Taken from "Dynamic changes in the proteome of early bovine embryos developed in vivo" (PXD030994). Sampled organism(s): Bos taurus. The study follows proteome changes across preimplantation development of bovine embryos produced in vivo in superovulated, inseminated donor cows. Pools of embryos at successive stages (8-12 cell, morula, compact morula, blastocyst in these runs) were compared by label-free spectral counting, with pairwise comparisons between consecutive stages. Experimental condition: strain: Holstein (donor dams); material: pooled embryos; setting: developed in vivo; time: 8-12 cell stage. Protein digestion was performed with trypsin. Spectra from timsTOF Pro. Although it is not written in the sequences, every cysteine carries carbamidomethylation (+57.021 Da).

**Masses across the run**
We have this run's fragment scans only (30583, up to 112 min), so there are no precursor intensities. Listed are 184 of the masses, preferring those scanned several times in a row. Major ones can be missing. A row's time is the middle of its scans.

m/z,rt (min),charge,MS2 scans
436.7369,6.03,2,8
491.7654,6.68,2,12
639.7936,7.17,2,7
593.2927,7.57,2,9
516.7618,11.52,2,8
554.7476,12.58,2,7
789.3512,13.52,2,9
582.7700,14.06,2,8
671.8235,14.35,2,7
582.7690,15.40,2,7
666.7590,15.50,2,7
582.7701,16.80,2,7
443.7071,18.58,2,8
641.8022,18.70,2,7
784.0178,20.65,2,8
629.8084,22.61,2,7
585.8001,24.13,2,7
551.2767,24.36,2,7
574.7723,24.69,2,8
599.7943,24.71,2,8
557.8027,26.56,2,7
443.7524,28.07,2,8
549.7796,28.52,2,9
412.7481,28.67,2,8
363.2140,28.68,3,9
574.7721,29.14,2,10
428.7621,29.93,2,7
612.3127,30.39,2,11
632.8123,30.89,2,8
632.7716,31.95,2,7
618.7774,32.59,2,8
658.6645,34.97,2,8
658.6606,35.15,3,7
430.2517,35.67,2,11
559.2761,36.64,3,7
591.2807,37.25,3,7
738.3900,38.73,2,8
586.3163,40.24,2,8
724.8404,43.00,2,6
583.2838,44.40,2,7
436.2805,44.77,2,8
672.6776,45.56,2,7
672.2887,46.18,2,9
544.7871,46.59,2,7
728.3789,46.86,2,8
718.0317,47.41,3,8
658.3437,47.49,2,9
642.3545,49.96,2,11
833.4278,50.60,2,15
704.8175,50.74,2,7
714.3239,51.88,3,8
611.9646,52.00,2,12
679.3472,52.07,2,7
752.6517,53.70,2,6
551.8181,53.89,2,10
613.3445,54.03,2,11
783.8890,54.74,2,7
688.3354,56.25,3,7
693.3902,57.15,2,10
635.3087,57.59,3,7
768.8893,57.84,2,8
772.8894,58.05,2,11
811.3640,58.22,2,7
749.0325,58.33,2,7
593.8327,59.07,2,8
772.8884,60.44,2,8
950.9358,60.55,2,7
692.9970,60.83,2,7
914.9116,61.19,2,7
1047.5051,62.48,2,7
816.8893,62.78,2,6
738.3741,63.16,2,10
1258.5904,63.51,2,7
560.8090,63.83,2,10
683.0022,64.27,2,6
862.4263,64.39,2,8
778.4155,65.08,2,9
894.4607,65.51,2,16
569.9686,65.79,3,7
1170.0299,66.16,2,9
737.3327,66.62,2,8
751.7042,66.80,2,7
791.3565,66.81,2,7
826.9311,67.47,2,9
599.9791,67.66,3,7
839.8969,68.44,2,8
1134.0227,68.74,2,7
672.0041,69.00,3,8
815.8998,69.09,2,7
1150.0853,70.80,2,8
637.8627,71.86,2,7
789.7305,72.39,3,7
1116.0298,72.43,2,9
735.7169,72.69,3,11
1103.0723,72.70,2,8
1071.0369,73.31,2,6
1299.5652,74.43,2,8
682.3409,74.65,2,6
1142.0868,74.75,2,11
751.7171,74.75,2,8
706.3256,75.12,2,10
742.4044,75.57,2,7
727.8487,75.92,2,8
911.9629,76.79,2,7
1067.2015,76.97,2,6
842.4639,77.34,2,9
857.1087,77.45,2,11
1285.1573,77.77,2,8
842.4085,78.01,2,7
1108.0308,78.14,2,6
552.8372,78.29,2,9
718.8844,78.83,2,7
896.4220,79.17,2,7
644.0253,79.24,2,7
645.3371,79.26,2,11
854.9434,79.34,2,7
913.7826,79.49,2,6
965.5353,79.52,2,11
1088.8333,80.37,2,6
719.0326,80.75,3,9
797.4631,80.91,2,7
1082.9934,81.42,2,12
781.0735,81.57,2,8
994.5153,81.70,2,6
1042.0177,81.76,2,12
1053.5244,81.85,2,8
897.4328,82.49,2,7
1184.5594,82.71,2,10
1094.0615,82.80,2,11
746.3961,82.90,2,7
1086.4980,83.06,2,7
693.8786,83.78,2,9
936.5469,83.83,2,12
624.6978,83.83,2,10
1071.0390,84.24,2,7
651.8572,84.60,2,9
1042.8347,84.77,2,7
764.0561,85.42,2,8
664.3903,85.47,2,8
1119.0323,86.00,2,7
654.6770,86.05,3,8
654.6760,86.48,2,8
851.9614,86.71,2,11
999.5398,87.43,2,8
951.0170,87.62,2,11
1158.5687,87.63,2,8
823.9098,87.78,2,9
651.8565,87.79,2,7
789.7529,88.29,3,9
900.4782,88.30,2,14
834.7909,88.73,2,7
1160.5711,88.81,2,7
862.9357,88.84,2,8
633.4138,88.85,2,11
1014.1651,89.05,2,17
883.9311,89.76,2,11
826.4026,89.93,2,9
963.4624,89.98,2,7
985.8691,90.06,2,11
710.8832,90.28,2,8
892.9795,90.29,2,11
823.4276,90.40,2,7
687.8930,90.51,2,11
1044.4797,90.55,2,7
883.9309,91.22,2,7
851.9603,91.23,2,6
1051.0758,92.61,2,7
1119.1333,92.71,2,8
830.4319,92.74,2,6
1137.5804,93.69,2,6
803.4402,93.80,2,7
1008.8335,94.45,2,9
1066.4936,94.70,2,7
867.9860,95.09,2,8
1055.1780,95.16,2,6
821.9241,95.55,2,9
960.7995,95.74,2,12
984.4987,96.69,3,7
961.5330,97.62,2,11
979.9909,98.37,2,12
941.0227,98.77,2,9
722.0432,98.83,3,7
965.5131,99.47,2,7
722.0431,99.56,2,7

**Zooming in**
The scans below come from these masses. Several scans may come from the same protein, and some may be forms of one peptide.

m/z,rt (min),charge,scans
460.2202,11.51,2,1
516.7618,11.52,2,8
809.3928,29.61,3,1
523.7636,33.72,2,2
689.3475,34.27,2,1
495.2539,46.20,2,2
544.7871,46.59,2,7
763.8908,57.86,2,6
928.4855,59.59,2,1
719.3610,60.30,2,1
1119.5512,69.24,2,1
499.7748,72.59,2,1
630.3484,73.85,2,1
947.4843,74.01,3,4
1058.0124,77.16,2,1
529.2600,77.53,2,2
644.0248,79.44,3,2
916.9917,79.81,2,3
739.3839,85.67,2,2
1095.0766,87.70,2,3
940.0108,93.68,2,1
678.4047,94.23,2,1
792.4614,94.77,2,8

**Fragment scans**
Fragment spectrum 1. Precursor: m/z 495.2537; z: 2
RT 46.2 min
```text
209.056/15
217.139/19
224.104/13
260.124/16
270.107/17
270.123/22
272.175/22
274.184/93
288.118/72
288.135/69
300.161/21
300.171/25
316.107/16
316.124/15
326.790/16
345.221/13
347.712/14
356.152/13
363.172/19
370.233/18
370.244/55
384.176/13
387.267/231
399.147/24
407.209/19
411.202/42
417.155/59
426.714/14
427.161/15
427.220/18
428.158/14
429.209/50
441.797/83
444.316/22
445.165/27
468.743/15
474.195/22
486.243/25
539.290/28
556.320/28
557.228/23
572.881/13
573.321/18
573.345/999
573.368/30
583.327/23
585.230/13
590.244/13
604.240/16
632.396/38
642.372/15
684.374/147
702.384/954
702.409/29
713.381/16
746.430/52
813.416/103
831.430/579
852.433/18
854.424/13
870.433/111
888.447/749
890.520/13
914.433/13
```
First choice: TGEEWLVR - confident, 99%
Protein: Major vault protein (MVP, Q3SYU9)
Interpreted peaks:
- 260.124: a3
- 270.107: b3-H2O
- 274.184: y2
- 288.118: b3
- 316.124: internal-EW
- 370.244: y3-NH3
- 387.267: y3
- 399.147: b4-H2O
- 407.209: y6-H2O++
- 417.155: b4
- 429.209: internal-EWL
- 445.165: internal-EEW
- 486.243: prec-H2O++
- 556.320: y4-NH3
- 573.345: y4
- 585.230: b5-H2O
- 684.374: y5-H2O
- 702.384: y5
- 813.416: y6-H2O
- 831.430: y6
- 870.433: y7-H2O
- 888.447: y7

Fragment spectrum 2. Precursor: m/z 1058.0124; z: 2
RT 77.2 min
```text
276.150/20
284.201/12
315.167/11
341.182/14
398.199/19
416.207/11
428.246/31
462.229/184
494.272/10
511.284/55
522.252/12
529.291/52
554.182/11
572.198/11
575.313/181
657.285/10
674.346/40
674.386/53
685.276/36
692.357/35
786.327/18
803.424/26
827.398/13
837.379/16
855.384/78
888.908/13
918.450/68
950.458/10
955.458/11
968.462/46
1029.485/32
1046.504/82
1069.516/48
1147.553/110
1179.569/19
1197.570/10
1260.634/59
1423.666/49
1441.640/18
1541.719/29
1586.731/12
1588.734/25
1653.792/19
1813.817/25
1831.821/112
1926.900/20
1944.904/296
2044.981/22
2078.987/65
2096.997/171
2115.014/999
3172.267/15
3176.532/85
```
First choice: AVIGSTYM[+31.9898]LTQDEVLWEK - fairly confident, 90%
Protein: Major vault protein (MVP, Q3SYU9)
Interpreted peaks:
- 276.150: y2
- 428.246: b5
- 462.229: y3
- 511.284: b6-H2O
- 529.291: b6
- 575.313: y4
- 674.346: b7-H2O
- 674.386: y5
- 692.357: b7
- 803.424: y6
- 837.379: b8-H2O
- 855.384: b8
- 918.450: y7
- 950.458: b9-H2O
- 968.462: b9
- 1029.485: y8-NH3
- 1046.504: y8
- 1069.516: b10
- 1147.553: y9
- 1179.569: b11-H2O
- 1197.570: b11
- 1260.634: y10
- 1423.666: y11
- 1441.640: b13
- 1586.731: y12
- 1653.792: b15
- 1813.817: y15-H2O
- 1831.821: y15
- 1926.900: y16-H2O
- 1944.904: y16
- 2115.014: prec

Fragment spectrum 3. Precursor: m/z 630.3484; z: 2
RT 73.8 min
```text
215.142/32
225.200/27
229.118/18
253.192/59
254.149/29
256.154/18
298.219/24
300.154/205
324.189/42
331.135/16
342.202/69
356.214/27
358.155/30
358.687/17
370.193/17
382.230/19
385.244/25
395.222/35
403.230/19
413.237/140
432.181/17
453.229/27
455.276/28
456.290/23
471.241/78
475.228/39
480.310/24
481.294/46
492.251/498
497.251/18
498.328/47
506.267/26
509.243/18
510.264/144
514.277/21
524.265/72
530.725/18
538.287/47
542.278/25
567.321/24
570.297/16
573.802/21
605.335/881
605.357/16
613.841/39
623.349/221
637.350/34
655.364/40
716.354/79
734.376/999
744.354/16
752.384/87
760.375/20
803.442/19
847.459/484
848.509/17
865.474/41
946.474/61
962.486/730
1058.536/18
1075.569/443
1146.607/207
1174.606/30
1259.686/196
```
First choice: unknown

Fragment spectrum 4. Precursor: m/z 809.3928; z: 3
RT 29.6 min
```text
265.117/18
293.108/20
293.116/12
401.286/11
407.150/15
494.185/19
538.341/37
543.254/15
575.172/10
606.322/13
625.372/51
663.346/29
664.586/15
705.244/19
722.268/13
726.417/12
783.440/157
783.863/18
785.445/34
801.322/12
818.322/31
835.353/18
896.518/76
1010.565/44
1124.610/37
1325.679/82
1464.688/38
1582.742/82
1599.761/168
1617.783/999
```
First choice: none found

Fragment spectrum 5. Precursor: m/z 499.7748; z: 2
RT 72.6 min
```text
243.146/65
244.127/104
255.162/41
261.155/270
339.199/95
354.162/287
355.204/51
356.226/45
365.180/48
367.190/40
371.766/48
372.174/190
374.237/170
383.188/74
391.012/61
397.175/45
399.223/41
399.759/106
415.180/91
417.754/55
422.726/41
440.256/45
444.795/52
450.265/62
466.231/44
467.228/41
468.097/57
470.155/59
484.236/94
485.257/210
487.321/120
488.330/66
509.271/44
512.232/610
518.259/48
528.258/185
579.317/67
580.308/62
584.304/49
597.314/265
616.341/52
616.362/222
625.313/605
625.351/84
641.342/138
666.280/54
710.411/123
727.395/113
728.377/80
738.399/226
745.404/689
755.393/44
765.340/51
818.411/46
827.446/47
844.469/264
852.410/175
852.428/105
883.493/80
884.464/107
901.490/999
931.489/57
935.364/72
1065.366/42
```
First choice: PGVEELLNK - confident, 99%
Protein: Major vault protein (MVP, Q3SYU9)
Interpreted peaks:
- 243.146: y2-H2O
- 244.127: y2-NH3
- 261.155: y2
- 354.162: internal-EEL-H2O
- 356.226: y3-H2O
- 365.180: b4-H2O
- 372.174: internal-EEL
- 374.237: y3
- 383.188: b4
- 415.180: internal-GVEE
- 484.236: a5
- 485.257: internal-EELL
- 487.321: y4
- 512.232: b5
- 616.362: y5
- 625.313: b6
- 727.395: y6-H2O
- 728.377: y6-NH3
- 738.399: b7
- 745.404: y6
- 827.446: y7-NH3
- 844.469: y7
- 884.464: y8-NH3
- 901.490: y8

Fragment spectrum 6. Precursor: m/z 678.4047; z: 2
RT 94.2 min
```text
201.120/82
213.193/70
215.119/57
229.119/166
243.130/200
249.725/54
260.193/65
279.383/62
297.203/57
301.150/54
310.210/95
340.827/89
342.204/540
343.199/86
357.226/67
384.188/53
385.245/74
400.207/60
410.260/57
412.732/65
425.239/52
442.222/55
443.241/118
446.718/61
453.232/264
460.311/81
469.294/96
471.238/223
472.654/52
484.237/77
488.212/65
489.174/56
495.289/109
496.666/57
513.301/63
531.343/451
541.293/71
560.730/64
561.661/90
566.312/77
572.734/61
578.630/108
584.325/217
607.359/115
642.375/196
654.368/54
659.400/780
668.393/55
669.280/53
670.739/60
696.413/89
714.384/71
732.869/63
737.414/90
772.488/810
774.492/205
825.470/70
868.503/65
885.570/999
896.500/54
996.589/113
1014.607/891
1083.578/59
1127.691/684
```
First choice: EVIEIIQATVIK - confident, 99%
Protein: Major vault protein (MVP, Q3SYU9)
Interpreted peaks:
- 201.120: a2
- 229.119: b2
- 243.130: internal-IE
- 260.193: y2
- 301.150: internal-QAT
- 342.204: b3
- 453.232: b4-H2O
- 460.311: y4
- 471.238: b4
- 531.343: y5
- 566.312: b5-H2O
- 584.325: b5
- 642.375: y6-NH3
- 659.400: y6
- 772.488: y7
- 825.470: b7
- 868.503: a8
- 885.570: y8
- 896.500: b8
- 996.589: y9-H2O
- 1014.607: y9
- 1127.691: y10

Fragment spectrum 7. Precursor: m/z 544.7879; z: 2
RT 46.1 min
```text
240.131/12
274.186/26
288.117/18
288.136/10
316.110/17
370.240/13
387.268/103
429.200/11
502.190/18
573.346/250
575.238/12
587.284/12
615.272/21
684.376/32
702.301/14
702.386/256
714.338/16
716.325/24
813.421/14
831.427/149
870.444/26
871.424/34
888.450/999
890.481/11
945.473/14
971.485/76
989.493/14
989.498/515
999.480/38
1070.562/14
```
Relative to scan 1, this peptide measures about 99.07 Da heavier. Shared peaks include that scan's y2, y3, y4, y5, y6 and y7.
First choice: VTGEEWLVR - confident, 99%
Protein: Major vault protein (MVP, Q3SYU9)
Interpreted peaks:
- 240.131: b3-H2O
- 274.186: y2
- 288.117: internal-TGE
- 316.110: internal-GEE
- 370.240: y3-NH3
- 387.268: y3
- 502.190: internal-GEEW
- 573.346: y4
- 684.376: y5-H2O
- 702.301: b6
- 702.386: y5
- 813.421: y6-H2O
- 831.427: y6
- 870.444: y7-H2O
- 871.424: y7-NH3
- 888.450: y7
- 971.485: y8-H2O
- 989.498: y8

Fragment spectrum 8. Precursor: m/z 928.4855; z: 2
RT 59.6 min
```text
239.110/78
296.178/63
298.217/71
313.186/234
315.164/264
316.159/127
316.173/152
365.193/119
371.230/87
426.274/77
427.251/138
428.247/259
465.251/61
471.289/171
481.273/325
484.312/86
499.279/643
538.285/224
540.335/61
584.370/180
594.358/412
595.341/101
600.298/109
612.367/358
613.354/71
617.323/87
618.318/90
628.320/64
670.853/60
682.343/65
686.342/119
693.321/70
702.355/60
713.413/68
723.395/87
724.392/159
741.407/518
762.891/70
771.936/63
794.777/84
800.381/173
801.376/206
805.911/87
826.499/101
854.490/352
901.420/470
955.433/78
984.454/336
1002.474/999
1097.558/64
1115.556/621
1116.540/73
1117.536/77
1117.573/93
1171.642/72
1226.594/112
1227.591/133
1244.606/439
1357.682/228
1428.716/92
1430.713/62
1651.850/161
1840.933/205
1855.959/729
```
First choice: SVQLAIEITTNS[-18.0106]QEAAAK - doubtful, 35%
Protein: a variant or close relative of Major vault protein (MVP, Q3SYU9), if the peptide is right
Interpreted peaks:
- 313.186: internal-QLA
- 315.164: b3
- 427.251: internal-LAIE
- 428.247: b4
- 471.289: a5
- 481.273: b5-H2O
- 499.279: b5
- 584.370: a6
- 594.358: b6-H2O
- 595.341: b6-NH3
- 600.298: y6-NH3
- 612.367: b6
- 617.323: y6
- 686.342: y7
- 713.413: a7
- 723.395: b7-H2O
- 741.407: b7
- 762.891: y15-NH3++
- 800.381: y8
- 826.499: a8
- 854.490: b8
- 901.420: y9
- 984.454: y10-H2O
- 1002.474: y10
- 1097.558: y11-H2O
- 1115.556: y11
- 1226.594: y12-H2O
- 1227.591: y12-H2O M+1
- 1244.606: y12
- 1357.682: y13
- 1428.716: y14
- 1651.850: y16-H2O
- 1855.959: prec

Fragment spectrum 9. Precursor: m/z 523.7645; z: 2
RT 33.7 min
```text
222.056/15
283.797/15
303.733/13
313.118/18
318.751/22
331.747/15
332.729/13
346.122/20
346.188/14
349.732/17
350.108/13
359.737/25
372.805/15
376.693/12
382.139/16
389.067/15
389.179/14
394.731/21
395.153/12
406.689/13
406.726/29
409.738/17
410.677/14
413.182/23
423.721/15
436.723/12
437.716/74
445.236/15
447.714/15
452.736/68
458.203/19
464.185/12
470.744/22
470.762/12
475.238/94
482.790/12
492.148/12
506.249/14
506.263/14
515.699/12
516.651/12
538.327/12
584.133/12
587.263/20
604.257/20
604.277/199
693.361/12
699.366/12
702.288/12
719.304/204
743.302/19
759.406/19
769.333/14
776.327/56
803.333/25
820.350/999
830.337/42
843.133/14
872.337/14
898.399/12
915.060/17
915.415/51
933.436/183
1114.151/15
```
First choice: IITDENWR - confident, 99%
Protein: Thioredoxin-related transmembrane protein 1 (TMX1, Q0Z7W6)
Interpreted peaks:
- 346.122: internal-TDE
- 410.677: y6++
- 475.238: y3
- 604.277: y4
- 719.304: y5
- 803.333: y6-NH3
- 820.350: y6
- 915.415: y7-H2O
- 933.436: y7

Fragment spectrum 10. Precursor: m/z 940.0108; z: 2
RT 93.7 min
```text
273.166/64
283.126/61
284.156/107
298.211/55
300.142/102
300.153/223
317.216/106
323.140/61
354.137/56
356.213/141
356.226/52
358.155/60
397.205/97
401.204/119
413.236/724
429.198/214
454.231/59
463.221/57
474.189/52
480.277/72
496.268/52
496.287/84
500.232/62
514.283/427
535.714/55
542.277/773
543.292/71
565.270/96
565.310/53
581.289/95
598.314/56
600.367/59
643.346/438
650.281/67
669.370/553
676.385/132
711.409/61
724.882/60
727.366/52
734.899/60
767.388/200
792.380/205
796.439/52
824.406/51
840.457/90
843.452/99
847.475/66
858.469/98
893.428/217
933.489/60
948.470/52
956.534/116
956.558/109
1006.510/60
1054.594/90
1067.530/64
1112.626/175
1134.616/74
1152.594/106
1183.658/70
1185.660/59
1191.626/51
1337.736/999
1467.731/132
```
First choice: DALLEPGAGVLSIYYLGK - confident, 99%
Protein: MPN domain-containing protein (MPND, F1MYW5)
Interpreted peaks:
- 298.211: internal-ALL
- 300.153: b3
- 317.216: y3
- 356.213: internal-LLE
- 397.205: internal-LEPG
- 413.236: b4
- 480.277: y4
- 514.283: a5
- 542.277: b5
- 643.346: y5
- 669.370: y13++
- 724.882: y14-H2O++
- 767.388: b8
- 824.406: b9
- 843.452: y7
- 956.534: y8
- 1112.626: y10
- 1183.658: y11
- 1337.736: y13

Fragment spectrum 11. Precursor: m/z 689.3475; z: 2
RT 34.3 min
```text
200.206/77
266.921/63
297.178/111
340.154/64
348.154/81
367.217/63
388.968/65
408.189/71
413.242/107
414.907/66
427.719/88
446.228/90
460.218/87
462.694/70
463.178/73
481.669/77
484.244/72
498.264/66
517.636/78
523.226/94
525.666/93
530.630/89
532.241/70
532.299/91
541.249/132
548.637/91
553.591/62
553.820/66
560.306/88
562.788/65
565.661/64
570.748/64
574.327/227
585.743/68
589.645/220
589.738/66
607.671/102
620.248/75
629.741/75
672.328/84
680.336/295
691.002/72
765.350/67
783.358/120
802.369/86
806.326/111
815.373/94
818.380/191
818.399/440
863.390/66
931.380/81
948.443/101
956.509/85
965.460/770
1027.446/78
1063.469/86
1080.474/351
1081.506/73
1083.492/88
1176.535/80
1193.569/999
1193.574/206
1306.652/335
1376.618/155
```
First choice: ALLDFEDKNGQK - confident, 99%
Protein: Major vault protein (MVP, Q3SYU9)
Interpreted peaks:
- 413.242: b4
- 446.228: y4
- 532.241: y9-NH3++
- 560.306: b5
- 574.327: y5
- 672.328: y6-NH3
- 680.336: prec-H2O++
- 818.399: y7
- 948.443: y8-NH3
- 965.460: y8
- 1063.469: y9-NH3
- 1080.474: y9
- 1176.535: y10-NH3
- 1193.574: y10
- 1306.652: y11

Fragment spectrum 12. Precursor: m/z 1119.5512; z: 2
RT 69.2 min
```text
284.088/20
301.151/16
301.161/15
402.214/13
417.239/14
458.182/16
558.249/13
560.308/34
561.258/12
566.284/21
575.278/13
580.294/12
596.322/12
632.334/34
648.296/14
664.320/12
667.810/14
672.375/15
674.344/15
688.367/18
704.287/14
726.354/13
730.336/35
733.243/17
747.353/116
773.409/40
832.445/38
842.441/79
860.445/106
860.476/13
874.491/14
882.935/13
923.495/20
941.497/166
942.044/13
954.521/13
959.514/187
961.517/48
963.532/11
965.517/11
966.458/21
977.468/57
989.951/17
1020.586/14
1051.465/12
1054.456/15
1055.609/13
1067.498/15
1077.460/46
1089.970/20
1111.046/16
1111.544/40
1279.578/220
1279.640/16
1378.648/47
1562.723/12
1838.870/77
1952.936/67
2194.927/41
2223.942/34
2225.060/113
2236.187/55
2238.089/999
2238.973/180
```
First choice: VSVNPSYLVPESDYSNNVVR - fairly confident, 90%
Protein: Protein-lysine 6-oxidase (LOX, P33072)
Interpreted peaks:
- 301.151: internal-SVN
- 560.308: internal-PSYLV
- 566.284: b6-H2O
- 688.367: y6
- 730.336: b7-NH3
- 747.353: b7
- 832.445: a8
- 842.441: b8-H2O
- 860.445: b8
- 941.497: b9-H2O
- 959.514: b9
- 966.458: y8
- 1111.046: prec-NH3++
- 1111.544: prec-NH3++ M+1
- 1279.578: y11
- 1378.648: y12
- 1838.870: y16
- 1952.936: y17
- 2238.089: prec

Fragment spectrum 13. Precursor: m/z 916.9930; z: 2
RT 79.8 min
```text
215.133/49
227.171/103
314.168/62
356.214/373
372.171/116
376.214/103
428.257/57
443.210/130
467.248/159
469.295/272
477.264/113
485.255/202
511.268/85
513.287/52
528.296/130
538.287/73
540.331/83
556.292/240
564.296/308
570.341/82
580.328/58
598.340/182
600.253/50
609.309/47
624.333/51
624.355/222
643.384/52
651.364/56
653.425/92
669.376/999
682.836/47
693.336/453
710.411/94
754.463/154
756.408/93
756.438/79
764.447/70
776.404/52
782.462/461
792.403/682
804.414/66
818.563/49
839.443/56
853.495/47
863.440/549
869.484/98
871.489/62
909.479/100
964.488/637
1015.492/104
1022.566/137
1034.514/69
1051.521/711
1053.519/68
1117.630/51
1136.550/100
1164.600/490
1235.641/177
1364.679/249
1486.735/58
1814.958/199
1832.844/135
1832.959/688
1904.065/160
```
First choice: LLELEALSTAVESTGTAK - confident, 99%
Protein: Major vault protein (MVP, Q3SYU9)
Interpreted peaks:
- 227.171: b2
- 314.168: internal-LEA
- 356.214: b3
- 372.171: internal-ELE
- 376.214: y4
- 443.210: internal-ELEA
- 469.295: b4
- 477.264: y5
- 485.255: internal-LELE
- 564.296: y6
- 570.341: a5
- 580.328: b5-H2O
- 598.340: b5
- 609.309: y13-H2O++
- 651.364: b6-H2O
- 669.376: b6
- 682.836: y14++
- 693.336: y7
- 754.463: a7
- 764.447: b7-H2O
- 782.462: b7
- 792.403: y8
- 863.440: y9
- 869.484: b8
- 964.488: y10
- 1051.521: y11
- 1164.600: y12
- 1235.641: y13
- 1364.679: y14
- 1832.959: prec

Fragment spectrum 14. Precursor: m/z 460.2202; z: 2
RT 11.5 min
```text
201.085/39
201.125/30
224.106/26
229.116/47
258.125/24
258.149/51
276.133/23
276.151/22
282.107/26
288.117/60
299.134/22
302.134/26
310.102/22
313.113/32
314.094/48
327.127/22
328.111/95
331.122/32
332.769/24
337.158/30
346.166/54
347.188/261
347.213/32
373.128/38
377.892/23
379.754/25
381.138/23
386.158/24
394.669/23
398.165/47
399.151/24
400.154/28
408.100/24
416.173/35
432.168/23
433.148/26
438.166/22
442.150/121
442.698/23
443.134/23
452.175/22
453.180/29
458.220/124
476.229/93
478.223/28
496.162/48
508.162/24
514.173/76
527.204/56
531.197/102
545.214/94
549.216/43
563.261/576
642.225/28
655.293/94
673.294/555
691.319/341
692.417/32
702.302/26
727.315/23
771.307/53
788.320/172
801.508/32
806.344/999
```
First choice: LDQSEAEK - confident, 99%
Protein: Major vault protein (MVP, Q3SYU9)
Interpreted peaks:
- 201.085: internal-EA
- 229.116: b2
- 276.151: y2
- 288.117: internal-SEA
- 313.113: internal-DQS-H2O
- 331.122: internal-DQS
- 337.158: y6-H2O++
- 346.166: y6++
- 347.188: y3
- 394.669: y7-H2O++
- 416.173: internal-QSEA
- 458.220: y4-H2O
- 476.229: y4
- 563.261: y5
- 691.319: y6
- 806.344: y7

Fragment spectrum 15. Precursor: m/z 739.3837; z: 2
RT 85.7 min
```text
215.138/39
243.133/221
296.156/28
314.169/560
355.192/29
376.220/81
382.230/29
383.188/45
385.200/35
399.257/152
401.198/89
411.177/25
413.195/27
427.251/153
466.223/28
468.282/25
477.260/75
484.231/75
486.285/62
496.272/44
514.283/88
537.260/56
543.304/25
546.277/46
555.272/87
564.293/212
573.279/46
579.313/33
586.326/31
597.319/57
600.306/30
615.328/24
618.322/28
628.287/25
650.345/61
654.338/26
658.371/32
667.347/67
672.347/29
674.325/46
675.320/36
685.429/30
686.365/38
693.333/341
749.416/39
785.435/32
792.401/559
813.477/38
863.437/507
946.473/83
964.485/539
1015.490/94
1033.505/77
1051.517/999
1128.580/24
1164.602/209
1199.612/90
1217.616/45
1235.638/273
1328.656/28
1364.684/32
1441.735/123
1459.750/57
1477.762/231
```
Compared with scan 13, the neutral mass is about 355.22 Da lighter. Shared peaks include scan 13's y7, y8, y9, y10, y11, y12, y13 and y14. Shifted by that mass: that scan's b7 to 427.251 (b4 here).
First choice: LEALSTAVESTGTAK - confident, 99%
Protein: Major vault protein (MVP, Q3SYU9)
Interpreted peaks:
- 215.138: a2
- 243.133: b2
- 296.156: b3-H2O
- 314.169: b3
- 376.220: y4
- 399.257: a4
- 401.198: internal-EALS
- 427.251: b4
- 477.260: y5
- 486.285: a5
- 496.272: b5-H2O
- 514.283: b5
- 546.277: y6-H2O
- 564.293: y6
- 597.319: b6-H2O
- 615.328: b6
- 618.322: y13++
- 658.371: a7
- 674.325: y14-NH3++
- 675.320: y7-H2O
- 686.365: b7
- 693.333: y7
- 785.435: b8
- 792.401: y8
- 863.437: y9
- 946.473: y10-H2O
- 964.485: y10
- 1033.505: y11-H2O
- 1051.517: y11
- 1164.602: y12
- 1217.616: y13-H2O
- 1235.638: y13
- 1364.684: y14
- 1477.762: prec

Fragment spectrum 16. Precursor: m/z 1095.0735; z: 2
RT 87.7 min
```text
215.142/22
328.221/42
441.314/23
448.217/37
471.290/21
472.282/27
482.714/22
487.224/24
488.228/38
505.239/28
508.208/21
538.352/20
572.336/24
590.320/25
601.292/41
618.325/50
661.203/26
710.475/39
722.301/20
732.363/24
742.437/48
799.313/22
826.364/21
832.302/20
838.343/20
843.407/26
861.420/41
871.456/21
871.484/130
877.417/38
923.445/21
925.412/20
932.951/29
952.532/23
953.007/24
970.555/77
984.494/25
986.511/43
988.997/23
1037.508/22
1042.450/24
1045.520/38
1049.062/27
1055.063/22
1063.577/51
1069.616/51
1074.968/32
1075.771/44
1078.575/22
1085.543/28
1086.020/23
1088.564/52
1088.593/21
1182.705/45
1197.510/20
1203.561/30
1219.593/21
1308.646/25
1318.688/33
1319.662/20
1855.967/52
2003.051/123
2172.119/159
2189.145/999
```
First choice: SVFNGLNQM[+15.9949]IVVELGTNPLK - confident, 99%
Protein: Decorin (DCN, P21793)
Interpreted peaks:
- 448.217: b4
- 471.290: y4
- 487.224: b5-H2O
- 505.239: b5
- 572.336: y5
- 601.292: b6-NH3
- 618.325: b6
- 732.363: b7
- 742.437: y7
- 843.407: b8-NH3
- 871.484: y8
- 952.532: y9-H2O
- 970.555: y9
- 1069.616: y10
- 1182.705: y11
- 1219.593: b11
- 1318.688: b12
- 1855.967: y17
- 2003.051: y18
- 2189.145: prec

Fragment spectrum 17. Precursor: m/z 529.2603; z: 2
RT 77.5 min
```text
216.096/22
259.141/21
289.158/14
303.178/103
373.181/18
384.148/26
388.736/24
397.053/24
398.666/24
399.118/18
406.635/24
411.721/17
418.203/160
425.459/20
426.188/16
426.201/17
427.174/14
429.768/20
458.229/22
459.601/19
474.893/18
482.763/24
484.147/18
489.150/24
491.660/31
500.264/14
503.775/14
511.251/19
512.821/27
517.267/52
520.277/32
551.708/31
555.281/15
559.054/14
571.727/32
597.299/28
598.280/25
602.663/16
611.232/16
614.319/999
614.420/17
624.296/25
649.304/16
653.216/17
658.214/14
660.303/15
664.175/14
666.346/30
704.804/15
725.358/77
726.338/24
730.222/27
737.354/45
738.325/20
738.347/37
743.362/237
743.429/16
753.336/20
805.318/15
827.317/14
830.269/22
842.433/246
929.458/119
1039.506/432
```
First choice: QSVEPVDQR - confident, 99%
Protein: Major vault protein (MVP, Q3SYU9)
Interpreted peaks:
- 216.096: b2
- 259.141: y4++
- 303.178: y2
- 418.203: y3
- 426.201: b4-H2O
- 427.174: b4-NH3
- 517.267: y4
- 597.299: y5-NH3
- 614.319: y5
- 725.358: y6-H2O
- 726.338: y6-NH3
- 737.354: b7-H2O
- 738.325: b7-NH3
- 743.362: y6
- 842.433: y7
- 929.458: y8

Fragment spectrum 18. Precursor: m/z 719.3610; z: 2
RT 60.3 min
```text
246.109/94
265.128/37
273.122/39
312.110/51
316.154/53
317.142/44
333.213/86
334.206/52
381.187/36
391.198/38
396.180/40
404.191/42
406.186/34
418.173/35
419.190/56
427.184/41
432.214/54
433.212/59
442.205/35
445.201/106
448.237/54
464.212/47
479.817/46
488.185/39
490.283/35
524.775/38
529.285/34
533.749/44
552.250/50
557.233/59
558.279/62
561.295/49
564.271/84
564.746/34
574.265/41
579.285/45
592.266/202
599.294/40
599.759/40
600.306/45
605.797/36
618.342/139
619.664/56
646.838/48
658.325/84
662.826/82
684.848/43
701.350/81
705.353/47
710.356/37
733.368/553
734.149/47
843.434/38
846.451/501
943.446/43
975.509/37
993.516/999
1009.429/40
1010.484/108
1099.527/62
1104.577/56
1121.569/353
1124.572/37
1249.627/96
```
First choice: SQTQLFDEQTLK - leaning, 75%
Interpreted peaks:
- 317.142: b3
- 427.184: b4-H2O
- 432.214: y7-NH3++
- 445.201: b4
- 558.279: b5
- 561.295: y9++
- 618.342: y5
- 705.353: b6
- 710.356: prec-H2O++
- 733.368: y6
- 975.509: y8-H2O
- 993.516: y8
- 1121.569: y9

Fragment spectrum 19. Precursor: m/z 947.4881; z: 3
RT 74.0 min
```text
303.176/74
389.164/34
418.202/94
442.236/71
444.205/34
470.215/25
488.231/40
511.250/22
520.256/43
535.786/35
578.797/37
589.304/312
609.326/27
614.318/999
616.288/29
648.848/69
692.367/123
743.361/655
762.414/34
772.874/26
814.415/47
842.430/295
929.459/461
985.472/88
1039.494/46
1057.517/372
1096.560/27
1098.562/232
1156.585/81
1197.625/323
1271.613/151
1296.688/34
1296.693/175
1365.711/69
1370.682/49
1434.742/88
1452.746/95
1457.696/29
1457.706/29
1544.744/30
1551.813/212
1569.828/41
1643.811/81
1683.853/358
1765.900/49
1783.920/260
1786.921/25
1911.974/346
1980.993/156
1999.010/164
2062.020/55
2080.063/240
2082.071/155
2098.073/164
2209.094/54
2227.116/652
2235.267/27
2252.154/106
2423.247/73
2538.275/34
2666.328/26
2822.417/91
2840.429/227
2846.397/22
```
Compared with scan 17, this peptide measures about 1782.94 Da heavier. Shared peaks include that scan's y2, y3, y5, y6, y7 and y8. Shifted by that mass: that scan's b2 to 1999.010 (b19 here).
First choice: DRAVFPQNGLVVSSVDVQSVEPVDQR - confident, 99%
Protein: Major vault protein (MVP, Q3SYU9)
Interpreted peaks:
- 303.176: y2
- 389.164: internal-SSVD
- 418.202: y3
- 442.236: b4
- 444.205: internal-QSVE
- 520.256: y9-H2O++
- 578.797: y10++
- 589.304: b5
- 609.326: internal-PQNGLV
- 614.318: y5
- 648.848: b12++
- 692.367: b13++
- 743.361: y6
- 772.874: y14++
- 814.415: b7
- 842.430: y7
- 929.459: y8
- 985.472: b9
- 1057.517: y9
- 1098.562: b10
- 1156.585: y10
- 1197.625: b11
- 1271.613: y11
- 1296.693: b12
- 1365.711: b13-H2O
- 1370.682: y12
- 1452.746: b14-H2O
- 1457.706: y13
- 1544.744: y14
- 1551.813: b15-H2O
- 1569.828: b15
- 1643.811: y15
- 1765.900: b17-H2O
- 1783.920: b17
- 1911.974: b18
- 1980.993: b19-H2O
- 1999.010: b19
- 2080.063: b20-H2O
- 2098.073: b20
- 2209.094: b21-H2O
- 2227.116: b21
- 2252.154: y21
- 2423.247: b23
- 2538.275: b24
- 2666.328: b25
- 2840.429: prec

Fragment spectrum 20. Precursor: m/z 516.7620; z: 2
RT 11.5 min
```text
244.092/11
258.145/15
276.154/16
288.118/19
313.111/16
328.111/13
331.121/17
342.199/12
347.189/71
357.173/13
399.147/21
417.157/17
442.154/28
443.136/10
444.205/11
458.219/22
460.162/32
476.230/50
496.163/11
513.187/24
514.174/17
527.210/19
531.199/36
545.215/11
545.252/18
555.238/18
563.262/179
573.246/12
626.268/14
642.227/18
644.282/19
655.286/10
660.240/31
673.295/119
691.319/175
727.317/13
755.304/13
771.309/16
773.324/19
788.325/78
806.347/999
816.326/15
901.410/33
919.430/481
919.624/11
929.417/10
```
Relative to scan 14, the neutral mass is about 113.08 Da heavier. The peaks in common include that scan's y2, y3, y4, y5, y6 and y7. Moved by the same mass: that scan's b2 to 342.199 (b3 here).
First choice: ILDQSEAEK - confident, 99%
Protein: Major vault protein (MVP, Q3SYU9)
Interpreted peaks:
- 244.092: internal-DQ
- 258.145: y2-H2O
- 276.154: y2
- 288.118: internal-SEA
- 313.111: internal-DQS-H2O
- 331.121: internal-DQS
- 342.199: b3
- 347.189: y3
- 357.173: internal-LDQ
- 417.157: internal-SEAE
- 444.205: internal-LDQS
- 458.219: y4-H2O
- 460.162: internal-DQSE
- 476.230: y4
- 545.252: y5-H2O
- 563.262: y5
- 691.319: y6
- 806.347: y7
- 901.410: y8-H2O
- 919.430: y8

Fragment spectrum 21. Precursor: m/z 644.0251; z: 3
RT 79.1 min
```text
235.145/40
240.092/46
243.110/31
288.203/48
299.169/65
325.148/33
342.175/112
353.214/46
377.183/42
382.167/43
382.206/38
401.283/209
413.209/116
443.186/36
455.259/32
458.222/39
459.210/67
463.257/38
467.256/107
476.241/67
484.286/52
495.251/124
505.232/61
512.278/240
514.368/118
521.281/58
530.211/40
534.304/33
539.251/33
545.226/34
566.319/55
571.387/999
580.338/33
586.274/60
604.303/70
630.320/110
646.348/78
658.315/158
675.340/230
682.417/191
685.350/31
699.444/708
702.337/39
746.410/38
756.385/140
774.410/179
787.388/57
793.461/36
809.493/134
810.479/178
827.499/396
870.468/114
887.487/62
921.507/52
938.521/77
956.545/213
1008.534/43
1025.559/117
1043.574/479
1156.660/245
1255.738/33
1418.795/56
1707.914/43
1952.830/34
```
First choice: GIQNVYVLSEQQGLLLR - confident, 99%
Protein: Major vault protein (MVP, Q3SYU9)
Interpreted peaks:
- 288.203: y2
- 299.169: b3
- 342.175: internal-QNV
- 401.283: y3
- 413.209: b4
- 443.186: internal-EQQG
- 455.259: internal-IQNV
- 458.222: internal-LSEQ
- 484.286: a5
- 495.251: b5-NH3
- 512.278: b5
- 514.368: y4
- 571.387: y5
- 658.315: b6-NH3
- 675.340: b6
- 682.417: y6-NH3
- 699.444: y6
- 746.410: a7
- 774.410: b7
- 810.479: y7-NH3
- 827.499: y7
- 870.468: b8-NH3
- 887.487: b8
- 938.521: y8-H2O
- 956.545: y8
- 1025.559: y9-H2O
- 1043.574: y9
- 1156.660: y10
- 1255.738: y11
- 1418.795: y12

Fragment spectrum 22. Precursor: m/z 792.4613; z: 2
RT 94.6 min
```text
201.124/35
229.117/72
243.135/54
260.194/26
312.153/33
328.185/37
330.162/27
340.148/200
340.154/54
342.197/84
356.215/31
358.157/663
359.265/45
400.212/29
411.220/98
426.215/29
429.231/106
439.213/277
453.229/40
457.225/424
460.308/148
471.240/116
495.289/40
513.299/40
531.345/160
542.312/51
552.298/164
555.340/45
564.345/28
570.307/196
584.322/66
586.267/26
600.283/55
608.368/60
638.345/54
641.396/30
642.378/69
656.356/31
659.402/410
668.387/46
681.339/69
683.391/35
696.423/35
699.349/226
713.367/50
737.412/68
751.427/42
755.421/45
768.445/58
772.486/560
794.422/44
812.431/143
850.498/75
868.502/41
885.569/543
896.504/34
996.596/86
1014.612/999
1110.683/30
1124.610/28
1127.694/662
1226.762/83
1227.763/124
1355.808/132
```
Against scan 6, this peptide measures about 228.11 Da heavier. Shared peaks include that scan's y2, y4, y5, y6, y7, y8, y9 and y10. Moved by the same mass: that scan's b3 to 570.307 (b5 here), b4 to 699.349 (b6 here), b5 to 812.431 (b7 here), b8 to 1124.610 (b10 here).
First choice: EVEVIEIIQATVIK - confident, 99%
Protein: Major vault protein (MVP, Q3SYU9)
Interpreted peaks:
- 201.124: a2
- 229.117: b2
- 260.194: y2
- 328.185: internal-VEV
- 330.162: a3
- 340.148: b3-H2O
- 342.197: internal-EVI
- 356.215: internal-IEI
- 358.157: b3
- 359.265: y3
- 429.231: a4
- 439.213: b4-H2O
- 457.225: b4
- 460.308: y4
- 471.240: internal-EVIE
- 531.345: y5
- 542.312: a5
- 552.298: b5-H2O
- 555.340: y10-H2O++
- 564.345: y10++
- 570.307: b5
- 641.396: y6-H2O
- 642.378: y6-NH3
- 659.402: y6
- 681.339: b6-H2O
- 699.349: b6
- 772.486: y7
- 794.422: b7-H2O
- 812.431: b7
- 885.569: y8
- 996.596: y9-H2O
- 1014.612: y9
- 1124.610: b10
- 1127.694: y10
- 1226.762: y11
- 1227.763: y11 M+1
- 1355.808: y12

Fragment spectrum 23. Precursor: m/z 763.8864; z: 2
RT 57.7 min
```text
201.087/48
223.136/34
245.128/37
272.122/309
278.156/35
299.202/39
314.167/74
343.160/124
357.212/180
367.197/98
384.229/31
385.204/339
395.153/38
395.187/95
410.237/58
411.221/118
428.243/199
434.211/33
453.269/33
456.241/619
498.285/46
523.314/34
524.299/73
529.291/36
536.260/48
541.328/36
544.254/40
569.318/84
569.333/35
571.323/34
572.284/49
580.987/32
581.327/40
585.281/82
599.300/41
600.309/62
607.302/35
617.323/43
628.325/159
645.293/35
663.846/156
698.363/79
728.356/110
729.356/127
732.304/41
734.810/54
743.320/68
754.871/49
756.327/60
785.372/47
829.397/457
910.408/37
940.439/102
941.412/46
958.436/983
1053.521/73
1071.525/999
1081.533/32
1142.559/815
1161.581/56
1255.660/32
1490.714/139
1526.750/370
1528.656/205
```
First choice: AEALAIETE[-18.0106]AELER - tentative, 55% / AEALAIETEAELE[-18.0106]R - doubtful, 15% / AEALAIETEAE[-18.0106]LER - doubtful, 15% / AEALAIET[-18.0106]EAELER - doubtful, 5%
These differ only in where the modification sits.
Protein: Major vault protein (MVP, Q3SYU9)
Interpreted peaks, taking the likeliest candidate:
- 201.087: b2
- 272.122: b3
- 314.167: internal-EAL
- 357.212: a4
- 367.197: b4-H2O
- 385.204: b4
- 456.241: b5
- 536.260: y9++
- 541.328: a6
- 569.333: b6
- 599.300: y5-H2O
- 617.323: y5
- 628.325: y11++
- 663.846: y12++
- 698.363: b7
- 728.356: y6
- 754.871: prec-H2O++
- 829.397: y7
- 940.439: y8-H2O
- 941.412: y8-NH3
- 958.436: y8
- 1053.521: y9-H2O
- 1071.525: y9
- 1142.559: y10
- 1255.660: y11
- 1526.750: prec

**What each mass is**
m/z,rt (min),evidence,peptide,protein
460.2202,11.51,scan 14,LDQSEAEK,MVP
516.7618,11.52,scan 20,ILDQSEAEK,MVP
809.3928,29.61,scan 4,not assigned,-
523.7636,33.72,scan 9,IITDENWR,TMX1
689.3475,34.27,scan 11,ALLDFEDKNGQK,MVP
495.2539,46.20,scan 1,TGEEWLVR,MVP
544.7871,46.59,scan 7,VTGEEWLVR,MVP
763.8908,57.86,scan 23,AEALAIETE[-18.0106]AELER (site uncertain),MVP
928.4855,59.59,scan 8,SVQLAIEITTNS[-18.0106]QEAAAK (only a guess),"a variant or close relative of MVP, if the peptide is right"
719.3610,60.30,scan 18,SQTQLFDEQTLK (uncertain),-
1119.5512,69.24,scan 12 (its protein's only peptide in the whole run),VSVNPSYLVPESDYSNNVVR,LOX (rests on one peptide)
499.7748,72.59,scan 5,PGVEELLNK,MVP
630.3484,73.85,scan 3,not assigned,-
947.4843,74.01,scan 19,DRAVFPQNGLVVSSVDVQSVEPVDQR,MVP
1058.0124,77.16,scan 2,AVIGSTYM[+31.9898]LTQDEVLWEK,MVP
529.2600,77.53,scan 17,QSVEPVDQR,MVP
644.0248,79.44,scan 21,GIQNVYVLSEQQGLLLR,MVP
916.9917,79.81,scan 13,LLELEALSTAVESTGTAK,MVP
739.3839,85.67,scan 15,LEALSTAVESTGTAK,MVP
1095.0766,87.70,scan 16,SVFNGLNQM[+15.9949]IVVELGTNPLK,DCN
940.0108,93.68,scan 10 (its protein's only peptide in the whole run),DALLEPGAGVLSIYYLGK,MPND (rests on one peptide)
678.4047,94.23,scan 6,EVIEIIQATVIK,MVP
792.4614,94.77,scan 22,EVEVIEIIQATVIK,MVP

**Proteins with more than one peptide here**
- Scans 1, 2, 5, 6, 7, 11, 13, 14, 15, 17, 19, 20, 21, 22 and 23: 15 peptides of Major vault protein (MVP, Q3SYU9). These scans cover residues 125-136, 156-169, 191-199, 319-335, 400-417, 421-429, 624-649, 693-701, 706-723 and 748-761 of its 890 residues. Scan 8 may belong here too.